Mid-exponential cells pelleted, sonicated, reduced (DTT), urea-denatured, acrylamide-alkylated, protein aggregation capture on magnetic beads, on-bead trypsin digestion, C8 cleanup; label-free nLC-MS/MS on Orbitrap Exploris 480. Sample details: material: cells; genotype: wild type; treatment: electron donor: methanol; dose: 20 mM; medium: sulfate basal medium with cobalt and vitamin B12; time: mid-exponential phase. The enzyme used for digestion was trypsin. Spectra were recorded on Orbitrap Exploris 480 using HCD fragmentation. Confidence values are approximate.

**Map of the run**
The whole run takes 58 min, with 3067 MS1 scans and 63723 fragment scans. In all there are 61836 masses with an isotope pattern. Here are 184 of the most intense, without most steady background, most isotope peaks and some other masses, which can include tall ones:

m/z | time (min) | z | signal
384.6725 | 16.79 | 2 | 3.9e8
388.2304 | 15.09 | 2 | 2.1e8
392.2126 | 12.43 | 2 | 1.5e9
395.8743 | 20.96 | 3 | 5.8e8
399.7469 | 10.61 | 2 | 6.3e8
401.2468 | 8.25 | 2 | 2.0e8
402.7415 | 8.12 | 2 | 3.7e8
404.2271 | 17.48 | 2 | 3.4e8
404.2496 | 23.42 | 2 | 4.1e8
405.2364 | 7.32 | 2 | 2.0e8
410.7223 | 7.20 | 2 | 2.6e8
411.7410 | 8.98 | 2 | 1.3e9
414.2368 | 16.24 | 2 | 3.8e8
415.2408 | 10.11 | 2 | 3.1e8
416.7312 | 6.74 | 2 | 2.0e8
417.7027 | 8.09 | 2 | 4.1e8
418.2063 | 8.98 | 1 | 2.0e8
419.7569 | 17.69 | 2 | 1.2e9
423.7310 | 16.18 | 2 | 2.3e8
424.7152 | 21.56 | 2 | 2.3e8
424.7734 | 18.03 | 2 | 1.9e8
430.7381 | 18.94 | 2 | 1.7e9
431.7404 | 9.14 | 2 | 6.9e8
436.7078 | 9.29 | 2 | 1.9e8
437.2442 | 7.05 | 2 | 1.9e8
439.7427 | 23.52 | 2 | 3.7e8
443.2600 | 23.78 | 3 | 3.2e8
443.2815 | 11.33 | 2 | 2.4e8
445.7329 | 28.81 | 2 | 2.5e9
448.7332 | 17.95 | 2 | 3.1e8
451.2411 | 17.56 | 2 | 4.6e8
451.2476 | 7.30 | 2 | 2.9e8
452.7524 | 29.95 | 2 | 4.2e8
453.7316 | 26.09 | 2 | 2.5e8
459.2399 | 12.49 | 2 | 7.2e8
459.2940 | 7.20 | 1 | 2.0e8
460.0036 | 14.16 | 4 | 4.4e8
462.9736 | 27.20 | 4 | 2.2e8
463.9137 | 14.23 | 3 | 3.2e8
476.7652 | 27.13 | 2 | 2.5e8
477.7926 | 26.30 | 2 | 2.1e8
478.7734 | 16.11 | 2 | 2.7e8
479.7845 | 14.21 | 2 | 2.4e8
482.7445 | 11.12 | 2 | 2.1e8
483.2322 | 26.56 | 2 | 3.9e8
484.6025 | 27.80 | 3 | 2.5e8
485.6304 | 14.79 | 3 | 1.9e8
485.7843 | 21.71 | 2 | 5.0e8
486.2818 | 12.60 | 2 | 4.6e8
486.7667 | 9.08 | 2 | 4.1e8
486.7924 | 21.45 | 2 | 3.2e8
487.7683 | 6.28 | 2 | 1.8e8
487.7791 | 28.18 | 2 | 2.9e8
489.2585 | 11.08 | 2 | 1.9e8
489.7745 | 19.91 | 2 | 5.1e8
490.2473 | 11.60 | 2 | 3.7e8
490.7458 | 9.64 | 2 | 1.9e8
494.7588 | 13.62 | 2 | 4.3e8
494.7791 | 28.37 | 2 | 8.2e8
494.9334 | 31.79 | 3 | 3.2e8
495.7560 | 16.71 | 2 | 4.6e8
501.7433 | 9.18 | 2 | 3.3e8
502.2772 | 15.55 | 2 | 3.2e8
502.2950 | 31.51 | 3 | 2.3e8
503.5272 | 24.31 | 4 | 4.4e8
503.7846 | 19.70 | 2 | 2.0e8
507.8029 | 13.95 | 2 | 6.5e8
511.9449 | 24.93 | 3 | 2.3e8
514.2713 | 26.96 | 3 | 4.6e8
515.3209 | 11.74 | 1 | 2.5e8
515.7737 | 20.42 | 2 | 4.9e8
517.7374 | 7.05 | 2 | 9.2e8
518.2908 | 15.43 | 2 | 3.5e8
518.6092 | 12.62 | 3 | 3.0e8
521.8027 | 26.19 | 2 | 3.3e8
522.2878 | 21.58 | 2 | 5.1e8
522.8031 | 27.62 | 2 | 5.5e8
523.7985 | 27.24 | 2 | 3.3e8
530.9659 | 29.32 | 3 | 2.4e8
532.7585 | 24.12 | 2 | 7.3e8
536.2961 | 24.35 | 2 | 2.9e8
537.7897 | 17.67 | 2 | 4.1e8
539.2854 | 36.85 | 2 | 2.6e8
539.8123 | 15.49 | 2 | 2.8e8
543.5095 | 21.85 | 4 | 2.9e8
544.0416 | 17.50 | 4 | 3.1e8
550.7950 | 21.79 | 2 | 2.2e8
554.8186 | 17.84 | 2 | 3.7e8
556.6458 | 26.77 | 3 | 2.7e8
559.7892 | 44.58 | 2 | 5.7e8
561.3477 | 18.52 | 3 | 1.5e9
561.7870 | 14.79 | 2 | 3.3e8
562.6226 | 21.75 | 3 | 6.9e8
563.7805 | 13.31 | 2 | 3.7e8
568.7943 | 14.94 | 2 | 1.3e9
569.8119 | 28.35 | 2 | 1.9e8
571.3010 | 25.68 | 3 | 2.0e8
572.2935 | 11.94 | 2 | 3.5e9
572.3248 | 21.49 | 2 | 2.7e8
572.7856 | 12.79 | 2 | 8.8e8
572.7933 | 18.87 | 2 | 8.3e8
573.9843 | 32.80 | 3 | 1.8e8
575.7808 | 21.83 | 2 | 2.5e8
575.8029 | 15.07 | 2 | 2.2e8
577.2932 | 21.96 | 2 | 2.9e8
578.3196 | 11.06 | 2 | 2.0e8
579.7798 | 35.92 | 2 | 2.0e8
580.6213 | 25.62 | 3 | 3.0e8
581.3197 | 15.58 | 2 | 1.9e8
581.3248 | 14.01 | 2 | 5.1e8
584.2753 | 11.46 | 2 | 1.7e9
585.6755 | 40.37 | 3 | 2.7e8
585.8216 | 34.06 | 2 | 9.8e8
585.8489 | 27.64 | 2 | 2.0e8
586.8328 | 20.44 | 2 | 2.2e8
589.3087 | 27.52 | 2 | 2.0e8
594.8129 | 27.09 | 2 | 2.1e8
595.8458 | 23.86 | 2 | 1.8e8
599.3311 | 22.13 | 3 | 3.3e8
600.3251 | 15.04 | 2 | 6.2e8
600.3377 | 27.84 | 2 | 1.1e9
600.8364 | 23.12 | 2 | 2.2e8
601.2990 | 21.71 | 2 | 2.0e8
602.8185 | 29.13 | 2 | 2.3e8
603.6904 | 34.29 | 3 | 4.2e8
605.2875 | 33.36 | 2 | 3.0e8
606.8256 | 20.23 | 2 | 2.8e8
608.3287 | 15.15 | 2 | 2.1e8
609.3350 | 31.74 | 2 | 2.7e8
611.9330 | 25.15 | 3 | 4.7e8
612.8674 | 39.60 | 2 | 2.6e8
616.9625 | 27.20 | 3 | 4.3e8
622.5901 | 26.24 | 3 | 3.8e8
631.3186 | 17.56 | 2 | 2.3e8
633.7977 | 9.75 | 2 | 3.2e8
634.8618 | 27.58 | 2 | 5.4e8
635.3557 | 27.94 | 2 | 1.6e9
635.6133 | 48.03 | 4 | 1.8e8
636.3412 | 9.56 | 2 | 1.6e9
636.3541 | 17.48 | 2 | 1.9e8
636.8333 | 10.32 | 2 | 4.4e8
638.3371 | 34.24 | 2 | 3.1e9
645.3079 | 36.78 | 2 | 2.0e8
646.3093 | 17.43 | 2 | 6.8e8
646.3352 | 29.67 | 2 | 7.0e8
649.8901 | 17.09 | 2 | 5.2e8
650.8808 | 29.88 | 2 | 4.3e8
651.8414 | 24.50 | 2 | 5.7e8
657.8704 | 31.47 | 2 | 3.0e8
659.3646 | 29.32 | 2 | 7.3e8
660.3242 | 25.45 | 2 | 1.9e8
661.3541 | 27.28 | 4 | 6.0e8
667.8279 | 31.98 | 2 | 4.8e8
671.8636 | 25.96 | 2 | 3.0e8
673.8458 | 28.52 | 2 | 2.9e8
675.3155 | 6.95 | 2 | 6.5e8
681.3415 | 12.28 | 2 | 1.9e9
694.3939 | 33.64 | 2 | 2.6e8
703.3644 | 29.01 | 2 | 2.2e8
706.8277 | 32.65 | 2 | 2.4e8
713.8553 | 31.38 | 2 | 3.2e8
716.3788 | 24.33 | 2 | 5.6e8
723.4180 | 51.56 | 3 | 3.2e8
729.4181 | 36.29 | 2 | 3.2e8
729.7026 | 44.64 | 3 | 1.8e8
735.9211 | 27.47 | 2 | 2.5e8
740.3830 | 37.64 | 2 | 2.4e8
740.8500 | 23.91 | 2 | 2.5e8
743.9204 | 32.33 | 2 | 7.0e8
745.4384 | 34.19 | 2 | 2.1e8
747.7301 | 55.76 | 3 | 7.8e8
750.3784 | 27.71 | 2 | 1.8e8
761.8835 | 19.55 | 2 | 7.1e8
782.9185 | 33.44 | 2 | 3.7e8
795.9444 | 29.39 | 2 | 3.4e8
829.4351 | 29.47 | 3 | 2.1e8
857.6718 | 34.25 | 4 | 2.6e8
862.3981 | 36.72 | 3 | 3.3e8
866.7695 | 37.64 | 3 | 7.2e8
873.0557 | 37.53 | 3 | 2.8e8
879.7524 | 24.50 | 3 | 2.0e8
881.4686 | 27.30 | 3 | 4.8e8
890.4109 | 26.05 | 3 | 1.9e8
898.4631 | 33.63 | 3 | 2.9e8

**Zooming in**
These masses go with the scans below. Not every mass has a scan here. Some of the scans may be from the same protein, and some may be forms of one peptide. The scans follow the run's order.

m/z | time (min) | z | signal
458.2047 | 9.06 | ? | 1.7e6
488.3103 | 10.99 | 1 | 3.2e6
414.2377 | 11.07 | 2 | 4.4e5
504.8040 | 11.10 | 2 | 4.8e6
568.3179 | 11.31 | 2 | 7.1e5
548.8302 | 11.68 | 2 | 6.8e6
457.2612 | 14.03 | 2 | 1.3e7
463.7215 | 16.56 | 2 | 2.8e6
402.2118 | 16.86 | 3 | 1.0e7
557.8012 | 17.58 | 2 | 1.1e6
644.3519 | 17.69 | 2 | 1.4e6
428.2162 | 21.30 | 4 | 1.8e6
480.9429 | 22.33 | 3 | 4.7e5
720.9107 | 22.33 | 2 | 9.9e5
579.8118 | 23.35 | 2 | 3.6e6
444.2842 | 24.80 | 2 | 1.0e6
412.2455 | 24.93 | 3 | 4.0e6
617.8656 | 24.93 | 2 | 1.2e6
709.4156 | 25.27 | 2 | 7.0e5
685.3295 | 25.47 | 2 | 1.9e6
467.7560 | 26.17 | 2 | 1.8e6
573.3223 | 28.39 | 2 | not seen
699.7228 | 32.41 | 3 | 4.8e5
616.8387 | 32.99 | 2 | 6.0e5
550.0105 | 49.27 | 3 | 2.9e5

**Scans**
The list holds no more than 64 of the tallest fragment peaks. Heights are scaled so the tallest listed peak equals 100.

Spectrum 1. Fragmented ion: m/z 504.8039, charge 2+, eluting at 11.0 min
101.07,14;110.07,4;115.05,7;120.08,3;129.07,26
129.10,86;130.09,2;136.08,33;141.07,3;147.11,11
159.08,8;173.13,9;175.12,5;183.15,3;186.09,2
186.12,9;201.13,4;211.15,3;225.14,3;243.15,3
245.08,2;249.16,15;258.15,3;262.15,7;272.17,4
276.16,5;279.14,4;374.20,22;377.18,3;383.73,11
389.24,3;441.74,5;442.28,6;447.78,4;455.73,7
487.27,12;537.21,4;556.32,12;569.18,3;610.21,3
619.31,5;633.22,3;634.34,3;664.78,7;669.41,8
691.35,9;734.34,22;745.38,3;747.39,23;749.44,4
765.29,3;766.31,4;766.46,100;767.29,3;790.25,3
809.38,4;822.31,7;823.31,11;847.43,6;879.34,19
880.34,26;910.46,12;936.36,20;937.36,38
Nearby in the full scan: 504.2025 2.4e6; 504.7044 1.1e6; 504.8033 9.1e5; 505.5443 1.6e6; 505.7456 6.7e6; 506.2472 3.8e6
Labelled peaks: 115.05 = b2 | 175.12 = y1 | 225.14 = b3-H2O | 243.15 = b3 | 383.73 = y7 2+ | 442.28 = y4 | 447.78 = y8 2+ | 556.32 = y5 | 669.41 = y6 | 749.44 = y7-NH3 | 766.46 = y7
Plausible peptides: {"GGKPLNGPIR": "99%"}

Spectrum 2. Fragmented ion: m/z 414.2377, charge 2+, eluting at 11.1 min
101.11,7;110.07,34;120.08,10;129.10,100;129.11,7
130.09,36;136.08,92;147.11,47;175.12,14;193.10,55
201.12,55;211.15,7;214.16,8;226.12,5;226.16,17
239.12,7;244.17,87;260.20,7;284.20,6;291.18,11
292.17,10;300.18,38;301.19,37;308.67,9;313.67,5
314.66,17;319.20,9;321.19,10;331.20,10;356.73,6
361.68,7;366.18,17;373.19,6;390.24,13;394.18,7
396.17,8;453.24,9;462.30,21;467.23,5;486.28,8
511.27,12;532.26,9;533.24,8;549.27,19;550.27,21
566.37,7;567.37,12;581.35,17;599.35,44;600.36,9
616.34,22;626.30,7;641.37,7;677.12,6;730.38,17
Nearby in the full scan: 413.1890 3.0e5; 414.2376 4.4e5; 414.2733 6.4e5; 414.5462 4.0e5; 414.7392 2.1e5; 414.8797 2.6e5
Labelled peaks: 101.11 = imm. K | 110.07 = imm. H | 129.10 = y1-H2O | 130.09 = y1-NH3 | 147.11 = y1 | 201.12 = a2 | 260.20 = y2 | 291.18 = y5-H2O 2+ | 300.18 = y5 2+ | 356.73 = y6 2+ | 366.18 = b3 | 462.30 = y4 | 467.23 = b4 | 550.27 = b5-H2O | 581.35 = y5-H2O | 599.35 = y5
Plausible peptides: {"DIHTTLK": "99%"}
Probable co-eluting peptide: GYYKNPEATAK, charge 3, m/z 414.55; its peaks: 319.20 = y3 | 390.24 = y4 | 616.34 = y6 | 626.30 = b5 | 730.38 = y7

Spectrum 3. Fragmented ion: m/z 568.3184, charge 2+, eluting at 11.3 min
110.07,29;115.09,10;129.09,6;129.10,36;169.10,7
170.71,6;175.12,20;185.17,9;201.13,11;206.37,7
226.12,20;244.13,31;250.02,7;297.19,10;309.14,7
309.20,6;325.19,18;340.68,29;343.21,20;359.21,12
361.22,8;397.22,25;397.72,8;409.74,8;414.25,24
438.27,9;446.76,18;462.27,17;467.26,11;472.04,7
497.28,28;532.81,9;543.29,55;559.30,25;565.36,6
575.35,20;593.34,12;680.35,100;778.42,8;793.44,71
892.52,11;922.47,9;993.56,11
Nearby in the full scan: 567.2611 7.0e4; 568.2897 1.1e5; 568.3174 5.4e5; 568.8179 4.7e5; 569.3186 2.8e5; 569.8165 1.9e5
Labelled peaks: 110.07 = imm. H | 115.09 = a2 | 169.10 = internal AP | 175.12 = y1 | 201.13 = internal TV | 226.12 = b3-H2O | 244.13 = b3 | 325.19 = b4-H2O | 340.68 = y6 2+ | 343.21 = y3 | 397.22 = y7 2+ | 414.25 = y4 | 438.27 = b5-H2O | 446.76 = y8 2+ | 497.28 = y9 2+ | 543.29 = y5 | 593.34 = b6 | 680.35 = y6 | 793.44 = b8 | 892.52 = y8 | 993.56 = y9
Plausible peptides: {"AATVLHEAPAR": "99%"}

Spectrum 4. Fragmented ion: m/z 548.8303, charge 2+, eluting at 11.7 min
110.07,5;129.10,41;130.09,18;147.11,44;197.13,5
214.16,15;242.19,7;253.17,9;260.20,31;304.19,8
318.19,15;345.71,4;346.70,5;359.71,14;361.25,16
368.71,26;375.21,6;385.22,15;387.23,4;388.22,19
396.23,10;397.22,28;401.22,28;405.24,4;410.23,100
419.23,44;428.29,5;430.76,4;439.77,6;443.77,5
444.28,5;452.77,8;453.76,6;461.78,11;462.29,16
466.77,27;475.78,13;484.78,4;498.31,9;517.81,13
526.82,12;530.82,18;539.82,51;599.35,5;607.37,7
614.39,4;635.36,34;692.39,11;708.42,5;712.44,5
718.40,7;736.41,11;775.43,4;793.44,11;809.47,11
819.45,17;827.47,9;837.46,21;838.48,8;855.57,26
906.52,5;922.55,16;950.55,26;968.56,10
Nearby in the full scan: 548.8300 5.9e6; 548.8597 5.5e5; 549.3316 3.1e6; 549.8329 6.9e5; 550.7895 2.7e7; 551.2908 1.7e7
Relative to scan 2, the neutral mass is about 269.19 Da heavier. Recurring here: that scan's y1, y2, y4 and y5. Moved by the same mass: scan 2's b3 to 635.36 (b5 here), b4 to 736.41 (b6 here).
Labelled peaks: 110.07 = imm. H | 129.10 = y1-H2O | 130.09 = y1-NH3 | 147.11 = y1 | 242.19 = y2-H2O | 253.17 = b2-NH3 | 260.20 = y2 | 318.19 = b5 2+ | 359.71 = b6-H2O 2+ | 361.25 = y3 | 368.71 = b6 2+ | 385.22 = b3 | 405.24 = y7-H2O 2+ | 410.23 = b7-H2O 2+ | 419.23 = b7 2+ | 462.29 = y4 | 466.77 = b8-H2O 2+ | 475.78 = b8 2+ | 498.31 = b4 | 539.82 = prec-H2O 2+ | 599.35 = y5 | 607.37 = a5 | 635.36 = b5 | 708.42 = a6 | 712.44 = y6 | 718.40 = b6-H2O | 736.41 = b6 | 809.47 = a7 | 819.45 = b7-H2O | 827.47 = y7 | 837.46 = b7 | 922.55 = a8 | 950.55 = b8
Plausible peptides: {"LRDIHTTLK": "99%"}

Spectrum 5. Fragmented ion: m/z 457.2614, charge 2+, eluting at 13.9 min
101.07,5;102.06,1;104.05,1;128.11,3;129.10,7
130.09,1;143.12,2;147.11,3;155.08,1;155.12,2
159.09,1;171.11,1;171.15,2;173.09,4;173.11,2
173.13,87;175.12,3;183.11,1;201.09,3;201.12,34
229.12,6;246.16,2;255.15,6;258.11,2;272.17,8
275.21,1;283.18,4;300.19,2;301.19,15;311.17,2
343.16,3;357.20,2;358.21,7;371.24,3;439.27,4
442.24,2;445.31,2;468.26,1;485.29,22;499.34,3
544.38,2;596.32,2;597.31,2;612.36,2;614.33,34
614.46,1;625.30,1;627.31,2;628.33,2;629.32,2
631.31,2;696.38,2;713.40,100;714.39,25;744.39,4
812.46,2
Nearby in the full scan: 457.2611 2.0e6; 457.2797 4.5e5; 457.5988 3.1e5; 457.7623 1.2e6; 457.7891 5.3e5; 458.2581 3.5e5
Labelled peaks: 102.06 = imm. E | 173.13 = a2 | 175.12 = y1 | 183.11 = b2-H2O | 201.12 = b2 | 229.12 = internal VE | 255.15 = y2-NH3 | 272.17 = y2 | 300.19 = b3 | 311.17 = internal NVP | 343.16 = internal VEN | 357.20 = y6 2+ | 371.24 = y3 | 468.26 = y4-NH3 | 485.29 = y4 | 596.32 = y5-H2O | 614.33 = y5 | 696.38 = y6-NH3 | 713.40 = y6 | 812.46 = y7
Plausible peptides: {"TVVENVPR": "99%"}

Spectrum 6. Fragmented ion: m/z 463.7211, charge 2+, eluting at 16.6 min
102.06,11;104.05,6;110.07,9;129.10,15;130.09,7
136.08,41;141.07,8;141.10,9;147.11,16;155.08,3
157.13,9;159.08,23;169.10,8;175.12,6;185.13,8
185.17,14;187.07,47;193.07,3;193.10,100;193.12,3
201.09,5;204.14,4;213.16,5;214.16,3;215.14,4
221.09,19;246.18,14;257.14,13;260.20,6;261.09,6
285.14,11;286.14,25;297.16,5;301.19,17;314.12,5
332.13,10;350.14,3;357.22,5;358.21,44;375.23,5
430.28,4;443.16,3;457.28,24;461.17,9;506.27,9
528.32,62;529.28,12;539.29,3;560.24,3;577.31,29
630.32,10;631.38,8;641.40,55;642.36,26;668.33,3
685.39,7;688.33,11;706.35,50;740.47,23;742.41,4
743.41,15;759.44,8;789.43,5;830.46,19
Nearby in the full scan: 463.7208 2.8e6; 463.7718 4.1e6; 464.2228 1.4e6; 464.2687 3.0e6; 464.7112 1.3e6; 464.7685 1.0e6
Labelled peaks: 102.06 = imm. E | 104.05 = imm. M | 129.10 = y1-H2O | 130.09 = y1-NH3 | 136.08 = imm. Y | 147.11 = y1 | 193.10 = a2 | 221.09 = b2 | 246.18 = y2 | 332.13 = b3-H2O | 350.14 = b3 | 357.22 = y3-H2O | 375.23 = y3 | 461.17 = internal EAME | 506.27 = y4 | 577.31 = y5 | 688.33 = y6-H2O | 706.35 = y6
Plausible peptides: {"GYEAMEVK": "99%"}
Probable co-eluting peptide: GEVIAVGPGK, charge 2, m/z 463.77; its peaks: 187.07 = b2 | 204.14 = y2 | 286.14 = b3 | 301.19 = y3 | 358.21 = y4 | 457.28 = y5 | 528.32 = y6 | 641.40 = y7 | 740.47 = y8

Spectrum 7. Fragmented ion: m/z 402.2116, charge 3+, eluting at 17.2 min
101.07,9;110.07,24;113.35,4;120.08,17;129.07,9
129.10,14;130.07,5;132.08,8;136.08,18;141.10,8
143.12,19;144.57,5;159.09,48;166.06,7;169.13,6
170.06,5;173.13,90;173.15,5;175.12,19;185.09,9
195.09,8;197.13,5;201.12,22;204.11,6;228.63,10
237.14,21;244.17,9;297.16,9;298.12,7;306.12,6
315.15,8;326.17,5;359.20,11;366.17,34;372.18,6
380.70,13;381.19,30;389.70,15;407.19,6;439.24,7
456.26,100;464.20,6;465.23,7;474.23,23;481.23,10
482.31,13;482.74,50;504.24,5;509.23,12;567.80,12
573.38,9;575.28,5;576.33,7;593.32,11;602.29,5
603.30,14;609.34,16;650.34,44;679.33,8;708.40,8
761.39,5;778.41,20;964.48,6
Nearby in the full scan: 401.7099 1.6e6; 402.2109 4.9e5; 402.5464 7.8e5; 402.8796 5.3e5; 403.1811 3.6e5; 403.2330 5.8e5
Labelled peaks: none
Plausible peptides: unidentified

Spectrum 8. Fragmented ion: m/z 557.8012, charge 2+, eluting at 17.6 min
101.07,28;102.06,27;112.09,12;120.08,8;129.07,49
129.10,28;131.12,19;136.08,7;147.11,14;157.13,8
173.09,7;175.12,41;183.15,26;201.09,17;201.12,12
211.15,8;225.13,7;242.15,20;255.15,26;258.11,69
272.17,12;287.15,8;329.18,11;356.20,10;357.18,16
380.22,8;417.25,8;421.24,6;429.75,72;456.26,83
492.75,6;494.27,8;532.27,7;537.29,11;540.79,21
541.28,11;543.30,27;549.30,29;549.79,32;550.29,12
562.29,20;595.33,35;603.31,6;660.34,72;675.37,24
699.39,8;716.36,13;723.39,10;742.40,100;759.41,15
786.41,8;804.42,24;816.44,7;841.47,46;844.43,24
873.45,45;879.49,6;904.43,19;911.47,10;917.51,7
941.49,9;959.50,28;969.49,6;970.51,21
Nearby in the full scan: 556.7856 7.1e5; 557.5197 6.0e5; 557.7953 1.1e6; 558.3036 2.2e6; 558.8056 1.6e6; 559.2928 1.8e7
Labelled peaks: 101.07 = imm. Q | 102.06 = imm. E | 112.09 = imm. R-NH3 | 175.12 = y1 | 225.13 = b2-NH3 | 242.15 = b2 | 356.20 = b3 | 417.25 = y3 | 492.75 = y9-NH3 2+ | 494.27 = b5-H2O | 532.27 = y4 | 603.31 = y5 | 660.34 = y6 | 759.41 = y7 | 873.45 = y8
Plausible peptides: {"LQNVGADIER": "99%"}

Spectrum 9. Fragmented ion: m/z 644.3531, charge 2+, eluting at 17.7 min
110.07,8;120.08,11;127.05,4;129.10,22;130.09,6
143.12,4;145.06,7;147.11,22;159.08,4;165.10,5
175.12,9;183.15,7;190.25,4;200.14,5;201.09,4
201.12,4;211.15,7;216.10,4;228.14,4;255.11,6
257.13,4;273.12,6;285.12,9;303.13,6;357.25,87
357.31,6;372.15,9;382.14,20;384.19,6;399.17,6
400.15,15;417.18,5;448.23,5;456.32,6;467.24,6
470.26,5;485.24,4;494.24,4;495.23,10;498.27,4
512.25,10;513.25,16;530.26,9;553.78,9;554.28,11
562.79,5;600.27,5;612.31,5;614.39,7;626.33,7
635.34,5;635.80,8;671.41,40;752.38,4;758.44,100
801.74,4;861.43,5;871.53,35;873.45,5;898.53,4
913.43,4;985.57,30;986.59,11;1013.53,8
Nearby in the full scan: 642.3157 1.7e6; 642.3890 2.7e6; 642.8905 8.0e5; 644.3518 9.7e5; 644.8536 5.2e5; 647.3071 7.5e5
Labelled peaks: 127.05 = b2-H2O | 129.10 = y1-H2O | 130.09 = y1-NH3 | 145.06 = b2 | 147.11 = y1 | 159.08 = internal GT | 183.15 = internal PI-CO | 200.14 = internal NL-CO | 201.12 = internal LS | 211.15 = internal PI | 216.10 = internal TN | 228.14 = internal NL | 255.11 = internal GTN-H2O | 273.12 = internal GTN | 285.12 = b4-H2O | 303.13 = b4 | 357.25 = y3 | 399.17 = b5-H2O | 400.15 = b5-NH3 | 417.18 = b5 | 456.32 = y4 | 512.25 = b6-H2O | 530.26 = b6 | 600.27 = b7-NH3 | 614.39 = y6 | 635.34 = prec-H2O 2+ | 671.41 = y7 | 758.44 = y8 | 871.53 = y9 | 913.43 = b11-H2O | 985.57 = y10
Plausible peptides: {"GSGTNLSGGTVPIK": "99%"}

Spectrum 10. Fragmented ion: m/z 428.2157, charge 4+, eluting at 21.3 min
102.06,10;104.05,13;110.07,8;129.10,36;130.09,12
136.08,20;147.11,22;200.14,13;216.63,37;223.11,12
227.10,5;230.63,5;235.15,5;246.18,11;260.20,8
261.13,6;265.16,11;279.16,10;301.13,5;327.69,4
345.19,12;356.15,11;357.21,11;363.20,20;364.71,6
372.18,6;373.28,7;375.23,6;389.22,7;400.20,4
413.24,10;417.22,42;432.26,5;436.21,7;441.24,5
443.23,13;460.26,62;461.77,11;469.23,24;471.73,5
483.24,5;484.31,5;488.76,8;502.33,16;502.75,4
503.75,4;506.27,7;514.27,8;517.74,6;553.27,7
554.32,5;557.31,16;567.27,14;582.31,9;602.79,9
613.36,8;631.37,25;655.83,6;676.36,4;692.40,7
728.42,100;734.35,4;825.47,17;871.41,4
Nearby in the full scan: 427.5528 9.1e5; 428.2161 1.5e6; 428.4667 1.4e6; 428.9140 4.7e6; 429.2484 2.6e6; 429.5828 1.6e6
Relative to scan 6, the neutral mass is about 783.41 Da heavier. Shared peaks include scan 6's y1, y2, y3 and y4.
Labelled peaks: 102.06 = imm. E | 104.05 = imm. M | 110.07 = imm. H | 129.10 = y1-H2O | 130.09 = y1-NH3 | 136.08 = imm. Y | 147.11 = y1 | 235.15 = a2 | 246.18 = y2 | 357.21 = y3-H2O | 375.23 = y3 | 400.20 = b3 | 483.24 = y12 3+ | 502.75 = b8 2+ | 506.27 = y4 | 567.27 = b9 2+ | 602.79 = b10 2+ | 655.83 = y11 2+
Plausible peptides: {"VYHLDRGYEAMEVK": "99%"}
Probable co-eluting peptide: AKYPPPEELIK, charge 3, m/z 428.91; its peaks: 200.14 = b2 | 260.20 = y2 | 363.20 = b3 | 373.28 = y3 | 460.26 = b4 | 502.33 = y4 | 557.31 = b5 | 631.37 = y5 | 728.42 = y6 | 825.47 = y7

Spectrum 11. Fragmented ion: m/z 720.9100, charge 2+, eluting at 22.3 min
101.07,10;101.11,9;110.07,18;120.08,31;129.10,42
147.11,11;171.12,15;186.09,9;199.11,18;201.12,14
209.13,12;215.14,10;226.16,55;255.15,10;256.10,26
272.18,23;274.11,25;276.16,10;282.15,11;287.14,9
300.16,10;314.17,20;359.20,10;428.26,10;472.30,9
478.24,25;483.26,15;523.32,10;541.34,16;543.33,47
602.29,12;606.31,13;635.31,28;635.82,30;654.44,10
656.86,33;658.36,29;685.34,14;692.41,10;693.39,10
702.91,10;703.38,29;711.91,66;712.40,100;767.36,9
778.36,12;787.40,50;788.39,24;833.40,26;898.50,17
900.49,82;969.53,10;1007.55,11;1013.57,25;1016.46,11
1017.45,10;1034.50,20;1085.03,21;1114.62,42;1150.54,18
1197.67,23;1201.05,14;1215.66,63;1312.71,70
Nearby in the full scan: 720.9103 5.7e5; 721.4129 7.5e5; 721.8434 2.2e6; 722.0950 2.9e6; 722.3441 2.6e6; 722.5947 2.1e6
Labelled peaks: 101.11 = a1 | 171.12 = internal PT-CO | 199.11 = internal PT | 201.12 = internal TV | 209.13 = b2-NH3 | 215.14 = internal TI | 226.16 = b2 | 255.15 = y2-NH3 | 272.18 = y2 | 282.15 = internal PTT-H2O | 300.16 = internal PTT | 428.26 = b4 | 523.32 = b5-H2O | 541.34 = b5 | 543.33 = y5 | 656.86 = y12 2+ | 658.36 = y6 | 711.91 = prec-H2O 2+ | 712.40 = prec-NH3 2+ | 787.40 = y7 | 898.50 = b8 | 900.49 = y8 | 969.53 = b9 | 1013.57 = y9 | 1114.62 = y10 | 1197.67 = y11-H2O | 1215.66 = y11 | 1312.71 = y12
Plausible peptides: {"KPTTILEDATVPR": "99%"}

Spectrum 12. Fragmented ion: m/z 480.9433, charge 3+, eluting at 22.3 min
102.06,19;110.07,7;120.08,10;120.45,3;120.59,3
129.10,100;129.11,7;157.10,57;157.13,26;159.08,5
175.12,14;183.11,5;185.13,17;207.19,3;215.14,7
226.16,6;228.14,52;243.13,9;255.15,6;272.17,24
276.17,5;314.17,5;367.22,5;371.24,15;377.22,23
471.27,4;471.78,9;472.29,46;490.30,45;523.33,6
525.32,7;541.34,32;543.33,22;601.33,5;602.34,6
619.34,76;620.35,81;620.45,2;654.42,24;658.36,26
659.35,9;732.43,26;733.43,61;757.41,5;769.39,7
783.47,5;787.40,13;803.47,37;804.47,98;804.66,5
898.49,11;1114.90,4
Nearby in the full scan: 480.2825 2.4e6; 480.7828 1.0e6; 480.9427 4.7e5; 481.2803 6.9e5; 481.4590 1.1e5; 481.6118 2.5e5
The same neutral mass as scan 11, in a different charge state and at about the same time. Shared peaks include scan 11's b2, b5, b8, y2, y5, y6 and y7.
Labelled peaks: 102.06 = imm. E | 129.11 = imm. R | 175.12 = y1 | 226.16 = b2 | 228.14 = y4-NH3 2+ | 255.15 = y2-NH3 | 272.17 = y2 | 371.24 = y3 | 472.29 = y4 | 523.33 = b5-H2O | 525.32 = y5-H2O | 541.34 = b5 | 543.33 = y5 | 654.42 = b6 | 658.36 = y6 | 769.39 = y7-H2O | 783.47 = b7 | 787.40 = y7 | 898.49 = b8
Plausible peptides: {"KPTTILEDATVPR": "99%"}
Probable co-eluting peptide: GVALEITTR, charge 2, m/z 480.28; its peaks: 157.10 = b2 | 276.17 = y2 | 377.22 = y3 | 490.30 = y4 | 619.34 = y5 | 732.43 = y6 | 803.47 = y7

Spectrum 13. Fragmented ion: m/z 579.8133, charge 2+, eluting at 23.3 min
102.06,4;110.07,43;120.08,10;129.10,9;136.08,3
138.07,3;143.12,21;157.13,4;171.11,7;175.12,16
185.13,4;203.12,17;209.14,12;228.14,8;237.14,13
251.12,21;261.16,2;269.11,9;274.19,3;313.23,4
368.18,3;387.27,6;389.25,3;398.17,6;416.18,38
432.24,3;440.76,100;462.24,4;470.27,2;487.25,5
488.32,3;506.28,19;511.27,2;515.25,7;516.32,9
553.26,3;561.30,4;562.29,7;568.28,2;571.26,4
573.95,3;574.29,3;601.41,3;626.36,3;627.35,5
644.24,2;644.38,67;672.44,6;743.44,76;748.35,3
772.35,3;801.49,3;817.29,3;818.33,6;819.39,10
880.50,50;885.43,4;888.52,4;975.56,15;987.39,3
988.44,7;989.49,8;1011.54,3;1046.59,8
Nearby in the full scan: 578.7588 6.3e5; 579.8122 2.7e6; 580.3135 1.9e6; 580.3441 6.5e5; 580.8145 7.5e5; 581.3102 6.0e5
Labelled peaks: 102.06 = imm. E | 110.07 = imm. H | 120.08 = imm. F | 175.12 = y1 | 209.14 = internal HV-CO | 228.14 = internal VQ | 237.14 = internal HV | 251.12 = a2 | 269.11 = internal MH | 274.19 = y2 | 368.18 = internal MHV | 387.27 = y3 | 398.17 = b3-H2O | 416.18 = b3 | 432.24 = y7-NH3 2+ | 440.76 = y7 2+ | 470.27 = internal VQEL | 487.25 = a4 | 506.28 = y8 2+ | 515.25 = b4 | 516.32 = y4 | 626.36 = y5-H2O | 627.35 = y5-NH3 | 644.38 = y5 | 743.44 = y6 | 772.35 = b6 | 880.50 = y7 | 885.43 = b7 | 1011.54 = y8
Plausible peptides: {"FMHVQELVR": "99%"}

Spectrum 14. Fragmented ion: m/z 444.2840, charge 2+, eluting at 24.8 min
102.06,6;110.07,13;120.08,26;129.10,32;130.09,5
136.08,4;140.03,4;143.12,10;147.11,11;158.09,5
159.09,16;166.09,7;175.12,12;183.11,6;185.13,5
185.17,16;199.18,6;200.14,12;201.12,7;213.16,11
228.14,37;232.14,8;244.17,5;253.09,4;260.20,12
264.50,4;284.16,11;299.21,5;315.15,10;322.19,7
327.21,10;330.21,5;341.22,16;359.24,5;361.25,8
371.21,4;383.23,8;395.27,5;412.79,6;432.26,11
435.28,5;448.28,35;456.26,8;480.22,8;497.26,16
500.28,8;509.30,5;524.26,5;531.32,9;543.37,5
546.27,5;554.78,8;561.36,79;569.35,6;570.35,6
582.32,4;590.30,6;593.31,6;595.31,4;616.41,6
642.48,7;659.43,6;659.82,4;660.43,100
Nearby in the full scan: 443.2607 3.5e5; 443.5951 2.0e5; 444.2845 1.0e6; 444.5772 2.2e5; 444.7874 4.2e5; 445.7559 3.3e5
Labelled peaks: 129.10 = y1-H2O | 130.09 = y1-NH3 | 147.11 = y1 | 183.11 = internal LS-H2O | 185.17 = internal IV-CO | 200.14 = a3 | 201.12 = internal LS | 213.16 = internal IV | 228.14 = b3 | 260.20 = y2 | 299.21 = a4 | 327.21 = b4 | 361.25 = y3 | 435.28 = prec-H2O 2+ | 448.28 = y4 | 561.36 = y5 | 660.43 = y6
Plausible peptides: {"GGIVLSTLK": "99%"}

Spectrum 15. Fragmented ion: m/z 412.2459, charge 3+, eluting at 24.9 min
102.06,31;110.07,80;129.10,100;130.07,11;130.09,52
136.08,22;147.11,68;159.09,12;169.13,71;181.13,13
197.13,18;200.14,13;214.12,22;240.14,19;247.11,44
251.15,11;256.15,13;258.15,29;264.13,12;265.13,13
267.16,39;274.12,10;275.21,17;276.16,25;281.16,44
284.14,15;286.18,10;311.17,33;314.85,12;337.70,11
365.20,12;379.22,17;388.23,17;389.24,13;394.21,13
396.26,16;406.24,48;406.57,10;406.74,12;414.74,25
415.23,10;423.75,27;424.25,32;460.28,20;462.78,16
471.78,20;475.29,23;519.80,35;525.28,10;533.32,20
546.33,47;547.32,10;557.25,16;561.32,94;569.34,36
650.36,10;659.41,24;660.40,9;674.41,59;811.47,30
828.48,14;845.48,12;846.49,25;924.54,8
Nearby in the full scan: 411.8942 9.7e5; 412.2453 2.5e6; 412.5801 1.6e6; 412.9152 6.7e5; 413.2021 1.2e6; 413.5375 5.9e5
Labelled peaks: 102.06 = imm. E | 110.07 = imm. H | 129.10 = y1-H2O | 130.09 = y1-NH3 | 147.11 = y1 | 169.13 = a2 | 197.13 = b2 | 214.12 = internal VN | 251.15 = internal LH | 258.15 = y2-H2O | 276.16 = y2 | 281.16 = b5 2+ | 286.18 = internal LTA | 311.17 = b3 | 337.70 = b6 2+ | 365.20 = internal NLH | 379.22 = b7-H2O 2+ | 388.23 = b7 2+ | 389.24 = y3 | 396.26 = a4 | 406.24 = y7 2+ | 406.57 = prec-NH3 3+ | 414.74 = b8-H2O 2+ | 415.23 = b8-NH3 2+ | 423.75 = b8 2+ | 424.25 = b4 | 460.28 = y4 | 462.78 = y8 2+ | 471.78 = b9-NH3 2+ | 519.80 = y9 2+ | 533.32 = a5 | 561.32 = b5 | 569.34 = y10 2+ | 811.47 = y7 | 828.48 = b8-H2O | 846.49 = b8
Plausible peptides: {"PVNLHLTALEK": "99%"}

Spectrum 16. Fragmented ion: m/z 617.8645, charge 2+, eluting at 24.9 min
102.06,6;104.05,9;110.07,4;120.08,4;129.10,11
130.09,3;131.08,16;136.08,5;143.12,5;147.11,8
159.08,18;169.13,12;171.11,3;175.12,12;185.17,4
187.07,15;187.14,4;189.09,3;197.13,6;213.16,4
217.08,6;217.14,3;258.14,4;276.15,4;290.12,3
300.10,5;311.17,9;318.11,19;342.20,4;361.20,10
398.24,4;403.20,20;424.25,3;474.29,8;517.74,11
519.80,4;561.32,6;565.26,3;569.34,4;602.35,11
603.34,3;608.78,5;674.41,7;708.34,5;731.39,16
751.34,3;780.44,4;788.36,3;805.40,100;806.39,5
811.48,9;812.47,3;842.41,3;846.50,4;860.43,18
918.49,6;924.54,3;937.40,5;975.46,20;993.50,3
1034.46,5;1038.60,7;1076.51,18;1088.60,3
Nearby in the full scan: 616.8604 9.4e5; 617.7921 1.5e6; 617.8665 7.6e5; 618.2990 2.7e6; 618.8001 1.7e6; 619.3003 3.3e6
Same neutral mass as scan 15, at another charge and at about the same time. Recurring here: that scan's b4, b5, b8, y1, y2, y7, y9 2+ and y10 2+.
Labelled peaks: 102.06 = imm. E | 110.07 = imm. H | 129.10 = y1-H2O | 130.09 = y1-NH3 | 147.11 = y1 | 169.13 = a2 | 197.13 = b2 | 258.14 = y2-H2O | 276.15 = y2 | 311.17 = b3 | 424.25 = b4 | 519.80 = y9 2+ | 561.32 = b5 | 569.34 = y10 2+ | 674.41 = b6 | 811.48 = y7 | 846.50 = b8 | 924.54 = y8 | 1038.60 = y9 | 1088.60 = b10
Plausible peptides: {"PVNLHLTALEK": "99%"}

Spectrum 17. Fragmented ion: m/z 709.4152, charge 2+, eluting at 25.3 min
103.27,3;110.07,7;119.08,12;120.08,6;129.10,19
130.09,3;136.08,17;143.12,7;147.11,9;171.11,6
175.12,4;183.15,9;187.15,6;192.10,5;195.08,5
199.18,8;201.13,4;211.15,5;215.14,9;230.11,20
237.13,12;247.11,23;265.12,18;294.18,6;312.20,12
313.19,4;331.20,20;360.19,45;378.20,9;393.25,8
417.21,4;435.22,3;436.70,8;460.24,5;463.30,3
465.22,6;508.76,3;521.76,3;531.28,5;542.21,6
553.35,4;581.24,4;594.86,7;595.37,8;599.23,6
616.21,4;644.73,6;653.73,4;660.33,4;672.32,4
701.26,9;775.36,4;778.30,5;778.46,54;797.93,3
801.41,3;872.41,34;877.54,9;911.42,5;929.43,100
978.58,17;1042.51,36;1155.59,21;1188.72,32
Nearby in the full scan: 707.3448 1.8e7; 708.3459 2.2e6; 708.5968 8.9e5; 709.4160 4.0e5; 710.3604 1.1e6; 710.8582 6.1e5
Labelled peaks: 175.12 = y1 | 230.11 = b2 | 553.35 = y5 | 594.86 = y11 2+ | 778.46 = y7 | 877.54 = y8 | 978.58 = y9 | 1188.72 = y11
Plausible peptides: {"TQPITVPQPIPAR": "99%"}
Probable co-eluting peptide: YTLLGPDEAEPSK, charge 2, m/z 710.36; its peaks: 147.11 = y1 | 265.12 = b2 | 331.20 = y3 | 378.20 = b3 | 460.24 = y4 | 531.28 = y5 | 660.33 = y6 | 872.41 = y8 | 929.43 = y9 | 1042.51 = y10 | 1155.59 = y11

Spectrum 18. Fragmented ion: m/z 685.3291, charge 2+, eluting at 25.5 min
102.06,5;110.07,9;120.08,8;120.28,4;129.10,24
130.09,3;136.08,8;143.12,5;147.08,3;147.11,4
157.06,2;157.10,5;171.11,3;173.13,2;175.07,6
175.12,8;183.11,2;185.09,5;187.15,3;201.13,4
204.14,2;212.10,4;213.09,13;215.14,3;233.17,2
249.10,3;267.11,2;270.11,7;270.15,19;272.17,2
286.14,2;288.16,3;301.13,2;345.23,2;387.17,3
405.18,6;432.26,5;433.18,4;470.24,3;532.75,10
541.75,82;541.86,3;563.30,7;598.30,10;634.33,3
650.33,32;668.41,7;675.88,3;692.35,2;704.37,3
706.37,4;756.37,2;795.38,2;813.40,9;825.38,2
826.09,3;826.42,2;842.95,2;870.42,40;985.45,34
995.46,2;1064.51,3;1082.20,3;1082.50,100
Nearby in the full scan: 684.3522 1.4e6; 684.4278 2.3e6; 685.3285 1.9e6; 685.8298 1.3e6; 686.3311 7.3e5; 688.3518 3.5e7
Labelled peaks: 136.08 = imm. Y | 143.12 = internal AV-CO | 147.08 = a2 | 157.06 = b2-H2O | 171.11 = internal AV | 173.13 = internal SL-CO | 175.07 = b2 | 175.12 = y1 | 183.11 = internal SL-H2O | 185.09 = internal PD-CO | 201.13 = internal SL | 213.09 = internal PD | 270.11 = internal PDG | 270.15 = b3-H2O | 288.16 = b3 | 345.23 = y3 | 432.26 = y4 | 433.18 = internal PDGY | 532.75 = y10-H2O 2+ | 541.75 = y10 2+ | 563.30 = y5 | 598.30 = y11 2+ | 650.33 = y6 | 795.38 = y7-H2O | 813.40 = y7 | 870.42 = y8 | 985.45 = y9 | 1064.51 = y10-H2O | 1082.50 = y10
Plausible peptides: {"SSLPDGYSMSAVR": "99%"}

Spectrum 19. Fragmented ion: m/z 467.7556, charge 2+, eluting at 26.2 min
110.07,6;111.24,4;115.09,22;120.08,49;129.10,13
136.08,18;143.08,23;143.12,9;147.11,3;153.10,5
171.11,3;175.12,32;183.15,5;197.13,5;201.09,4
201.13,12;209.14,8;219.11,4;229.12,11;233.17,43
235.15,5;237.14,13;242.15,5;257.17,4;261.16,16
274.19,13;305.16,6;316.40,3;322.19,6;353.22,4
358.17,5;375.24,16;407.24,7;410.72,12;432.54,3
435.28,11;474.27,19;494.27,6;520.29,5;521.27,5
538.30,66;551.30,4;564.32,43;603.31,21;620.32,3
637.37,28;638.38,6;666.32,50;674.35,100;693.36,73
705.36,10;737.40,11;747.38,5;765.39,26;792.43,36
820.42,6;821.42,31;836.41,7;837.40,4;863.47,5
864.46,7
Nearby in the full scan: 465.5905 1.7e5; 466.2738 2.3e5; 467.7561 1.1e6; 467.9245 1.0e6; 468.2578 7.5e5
Labelled peaks: 115.09 = a2 | 120.08 = imm. F | 143.08 = b2 | 175.12 = y1 | 242.15 = b3 | 305.16 = y2-NH3 | 322.19 = y2 | 435.28 = y3 | 564.32 = y4 | 693.36 = y5 | 792.43 = y6 | 863.47 = y7
Plausible peptides: {"AAVEEIFR": "99%"}
Probable co-eluting peptide: HVGLSGDVVYTVR, charge 3, m/z 467.92; its peaks: 237.14 = b2 | 274.19 = y2 | 407.24 = b4 | 494.27 = b5 | 538.30 = y4 | 551.30 = b6 | 637.37 = y5 | 666.32 = b7 | 765.39 = b8 | 864.46 = b9

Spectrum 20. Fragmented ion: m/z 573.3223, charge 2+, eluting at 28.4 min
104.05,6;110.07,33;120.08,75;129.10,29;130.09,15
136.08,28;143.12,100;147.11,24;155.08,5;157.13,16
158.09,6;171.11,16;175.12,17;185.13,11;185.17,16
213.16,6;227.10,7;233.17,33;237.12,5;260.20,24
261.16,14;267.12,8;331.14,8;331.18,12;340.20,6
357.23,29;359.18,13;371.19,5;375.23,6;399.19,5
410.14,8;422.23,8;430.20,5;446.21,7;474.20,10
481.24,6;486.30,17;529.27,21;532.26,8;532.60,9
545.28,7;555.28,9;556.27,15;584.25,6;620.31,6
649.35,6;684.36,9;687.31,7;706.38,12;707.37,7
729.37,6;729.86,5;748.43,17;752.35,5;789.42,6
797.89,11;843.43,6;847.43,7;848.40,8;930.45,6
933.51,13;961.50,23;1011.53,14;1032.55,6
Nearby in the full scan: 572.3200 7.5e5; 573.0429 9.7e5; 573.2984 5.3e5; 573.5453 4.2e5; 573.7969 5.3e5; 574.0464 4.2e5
Labelled peaks: 120.08 = imm. F | 157.13 = a2 | 185.13 = b2 | 961.50 = y9 | 1032.55 = y10
Plausible peptides: {"IASGDAVFLRP": "30%", "LAFLGTPEAAR": "5%"}
More than one sequence is compatible with the scan.

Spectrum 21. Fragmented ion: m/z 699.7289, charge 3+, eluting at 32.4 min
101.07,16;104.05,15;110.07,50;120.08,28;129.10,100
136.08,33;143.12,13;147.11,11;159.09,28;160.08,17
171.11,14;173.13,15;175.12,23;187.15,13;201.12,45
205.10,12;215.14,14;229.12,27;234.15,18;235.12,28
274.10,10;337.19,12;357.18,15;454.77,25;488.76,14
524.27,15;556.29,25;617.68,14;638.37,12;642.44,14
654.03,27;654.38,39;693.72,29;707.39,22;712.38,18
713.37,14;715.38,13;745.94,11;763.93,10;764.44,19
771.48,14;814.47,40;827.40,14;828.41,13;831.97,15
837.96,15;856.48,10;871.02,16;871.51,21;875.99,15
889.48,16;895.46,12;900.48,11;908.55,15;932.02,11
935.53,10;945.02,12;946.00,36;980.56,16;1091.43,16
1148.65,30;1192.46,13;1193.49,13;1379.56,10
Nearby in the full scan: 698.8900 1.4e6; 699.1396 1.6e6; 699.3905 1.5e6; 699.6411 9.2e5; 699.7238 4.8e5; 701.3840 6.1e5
Labelled peaks: 110.07 = imm. H | 136.08 = imm. Y | 175.12 = y1 | 235.12 = b2 | 454.77 = y8 2+ | 488.76 = b9 2+ | 524.27 = b10 2+ | 642.44 = y6 | 654.03 = y19 3+ | 693.72 = prec-H2O 3+ | 771.48 = y7 | 831.97 = y16 2+ | 908.55 = y8 | 932.02 = y18 2+ | 980.56 = y19 2+
Plausible peptides: {"HPLSHYGLAAAAHELGLLAR": "90%"}

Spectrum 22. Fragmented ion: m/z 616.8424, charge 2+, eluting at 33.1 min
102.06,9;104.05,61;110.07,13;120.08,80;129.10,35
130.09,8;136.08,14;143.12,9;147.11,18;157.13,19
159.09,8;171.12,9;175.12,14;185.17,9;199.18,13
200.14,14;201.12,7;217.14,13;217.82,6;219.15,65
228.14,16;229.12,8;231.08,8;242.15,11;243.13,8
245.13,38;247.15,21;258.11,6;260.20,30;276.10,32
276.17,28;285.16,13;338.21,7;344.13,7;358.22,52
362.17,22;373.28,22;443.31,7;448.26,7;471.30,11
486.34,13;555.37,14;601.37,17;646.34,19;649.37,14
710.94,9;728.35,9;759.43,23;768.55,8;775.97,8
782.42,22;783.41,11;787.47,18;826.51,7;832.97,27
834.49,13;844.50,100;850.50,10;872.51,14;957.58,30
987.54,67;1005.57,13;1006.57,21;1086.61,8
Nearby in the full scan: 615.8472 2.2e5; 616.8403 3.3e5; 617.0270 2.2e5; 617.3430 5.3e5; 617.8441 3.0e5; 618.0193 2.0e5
Labelled peaks: 104.05 = imm. M | 175.12 = y1 | 276.10 = b3 | 486.34 = y4 | 601.37 = y5 | 787.47 = y7 | 844.50 = y8 | 957.58 = y9
Plausible peptides: {"SGMLGSVDVLVR": "99%"}

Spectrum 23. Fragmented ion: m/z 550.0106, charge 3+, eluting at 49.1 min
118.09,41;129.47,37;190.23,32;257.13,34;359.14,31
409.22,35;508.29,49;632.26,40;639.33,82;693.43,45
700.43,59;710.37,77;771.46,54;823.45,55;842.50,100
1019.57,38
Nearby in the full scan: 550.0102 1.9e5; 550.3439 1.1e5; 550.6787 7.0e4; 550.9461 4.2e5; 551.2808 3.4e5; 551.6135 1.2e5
Labelled peaks: 257.13 = b3 | 693.43 = b7 | 700.43 = y6 | 771.46 = y7 | 842.50 = y8
Plausible peptides: {"NAALPILLAAPLLTEK": "90%"}

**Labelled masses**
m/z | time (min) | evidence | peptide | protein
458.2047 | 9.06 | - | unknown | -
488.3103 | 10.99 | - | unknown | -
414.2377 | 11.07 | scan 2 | DIHTTLK | murA
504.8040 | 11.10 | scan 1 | GGKPLNGPIR | murA
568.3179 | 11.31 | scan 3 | AATVLHEAPAR | ROK family protein (A0A4P6HMM0)
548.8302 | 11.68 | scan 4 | LRDIHTTLK | murA
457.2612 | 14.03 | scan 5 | TVVENVPR | murA
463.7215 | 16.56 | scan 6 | GYEAMEVK | murA
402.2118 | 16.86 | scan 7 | unknown | -
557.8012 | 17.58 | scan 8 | LQNVGADIER | murA
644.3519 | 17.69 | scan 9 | GSGTNLSGGTVPIK | Glycolate oxidase (A0A1M6KQQ4)
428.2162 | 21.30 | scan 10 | VYHLDRGYEAMEVK | murA
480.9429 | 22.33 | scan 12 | KPTTILEDATVPR | Glycolate oxidase (A0A1M6KQQ4)
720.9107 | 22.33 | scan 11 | KPTTILEDATVPR | Glycolate oxidase (A0A1M6KQQ4)
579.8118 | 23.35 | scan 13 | FMHVQELVR | murA
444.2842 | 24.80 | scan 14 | GGIVLSTLK | Glycolate oxidase (A0A1M6KQQ4)
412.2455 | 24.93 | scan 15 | PVNLHLTALEK | murA
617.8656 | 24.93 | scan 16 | PVNLHLTALEK | murA
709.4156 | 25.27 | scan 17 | TQPITVPQPIPAR | YbbR-like domain-containing protein (A0A4P6I233)
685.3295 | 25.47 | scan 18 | SSLPDGYSMSAVR | YbbR-like domain-containing protein (A0A4P6I233)
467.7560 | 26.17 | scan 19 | AAVEEIFR | Glycolate oxidase (A0A1M6KQQ4)
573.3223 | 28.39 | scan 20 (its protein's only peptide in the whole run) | IASGDAVFLRP (only a guess) | FkbM family methyltransferase (A0A4P6HYV9), if the peptide is right (rests on one peptide)
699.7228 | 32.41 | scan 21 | HPLSHYGLAAAAHELGLLAR | ROK family protein (A0A4P6HMM0)
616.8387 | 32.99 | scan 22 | SGMLGSVDVLVR | YbbR-like domain-containing protein (A0A4P6I233)
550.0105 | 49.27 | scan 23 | NAALPILLAAPLLTEK | murA

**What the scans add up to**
- Scans 1, 2, 4, 5, 6, 8, 10, 13, 15, 16 and 23: 10 peptides of UDP-N-acetylglucosamine 1-carboxyvinyltransferase (murA, A0A4P6HJN1, Solidesulfovibrio carbinolicus). These scans cover residues 8-17, 23-55, 122-132, 331-339 and 391-414 of its 416 residues.
- Scans 3 and 21: 2 peptides of ROK family protein (C3Y92_12330, A0A4P6HMM0, Solidesulfovibrio carbinolicus). These scans cover residues 313-323 and 407-426 of its 543 residues.
- Scans 9, 11, 12, 14 and 19: 4 peptides of Glycolate oxidase (SAMN02745219_02946, A0A1M6KQQ4, Desulfofundulus thermosubterraneus). These scans cover residues 72-94, 334-346 and 397-404 of its 461 residues.
- Scans 17, 18 and 22: 3 peptides of YbbR-like domain-containing protein (C3Y92_11870, A0A4P6I233, Solidesulfovibrio carbinolicus). These scans cover residues 49-60, 133-145 and 168-180 of its 298 residues.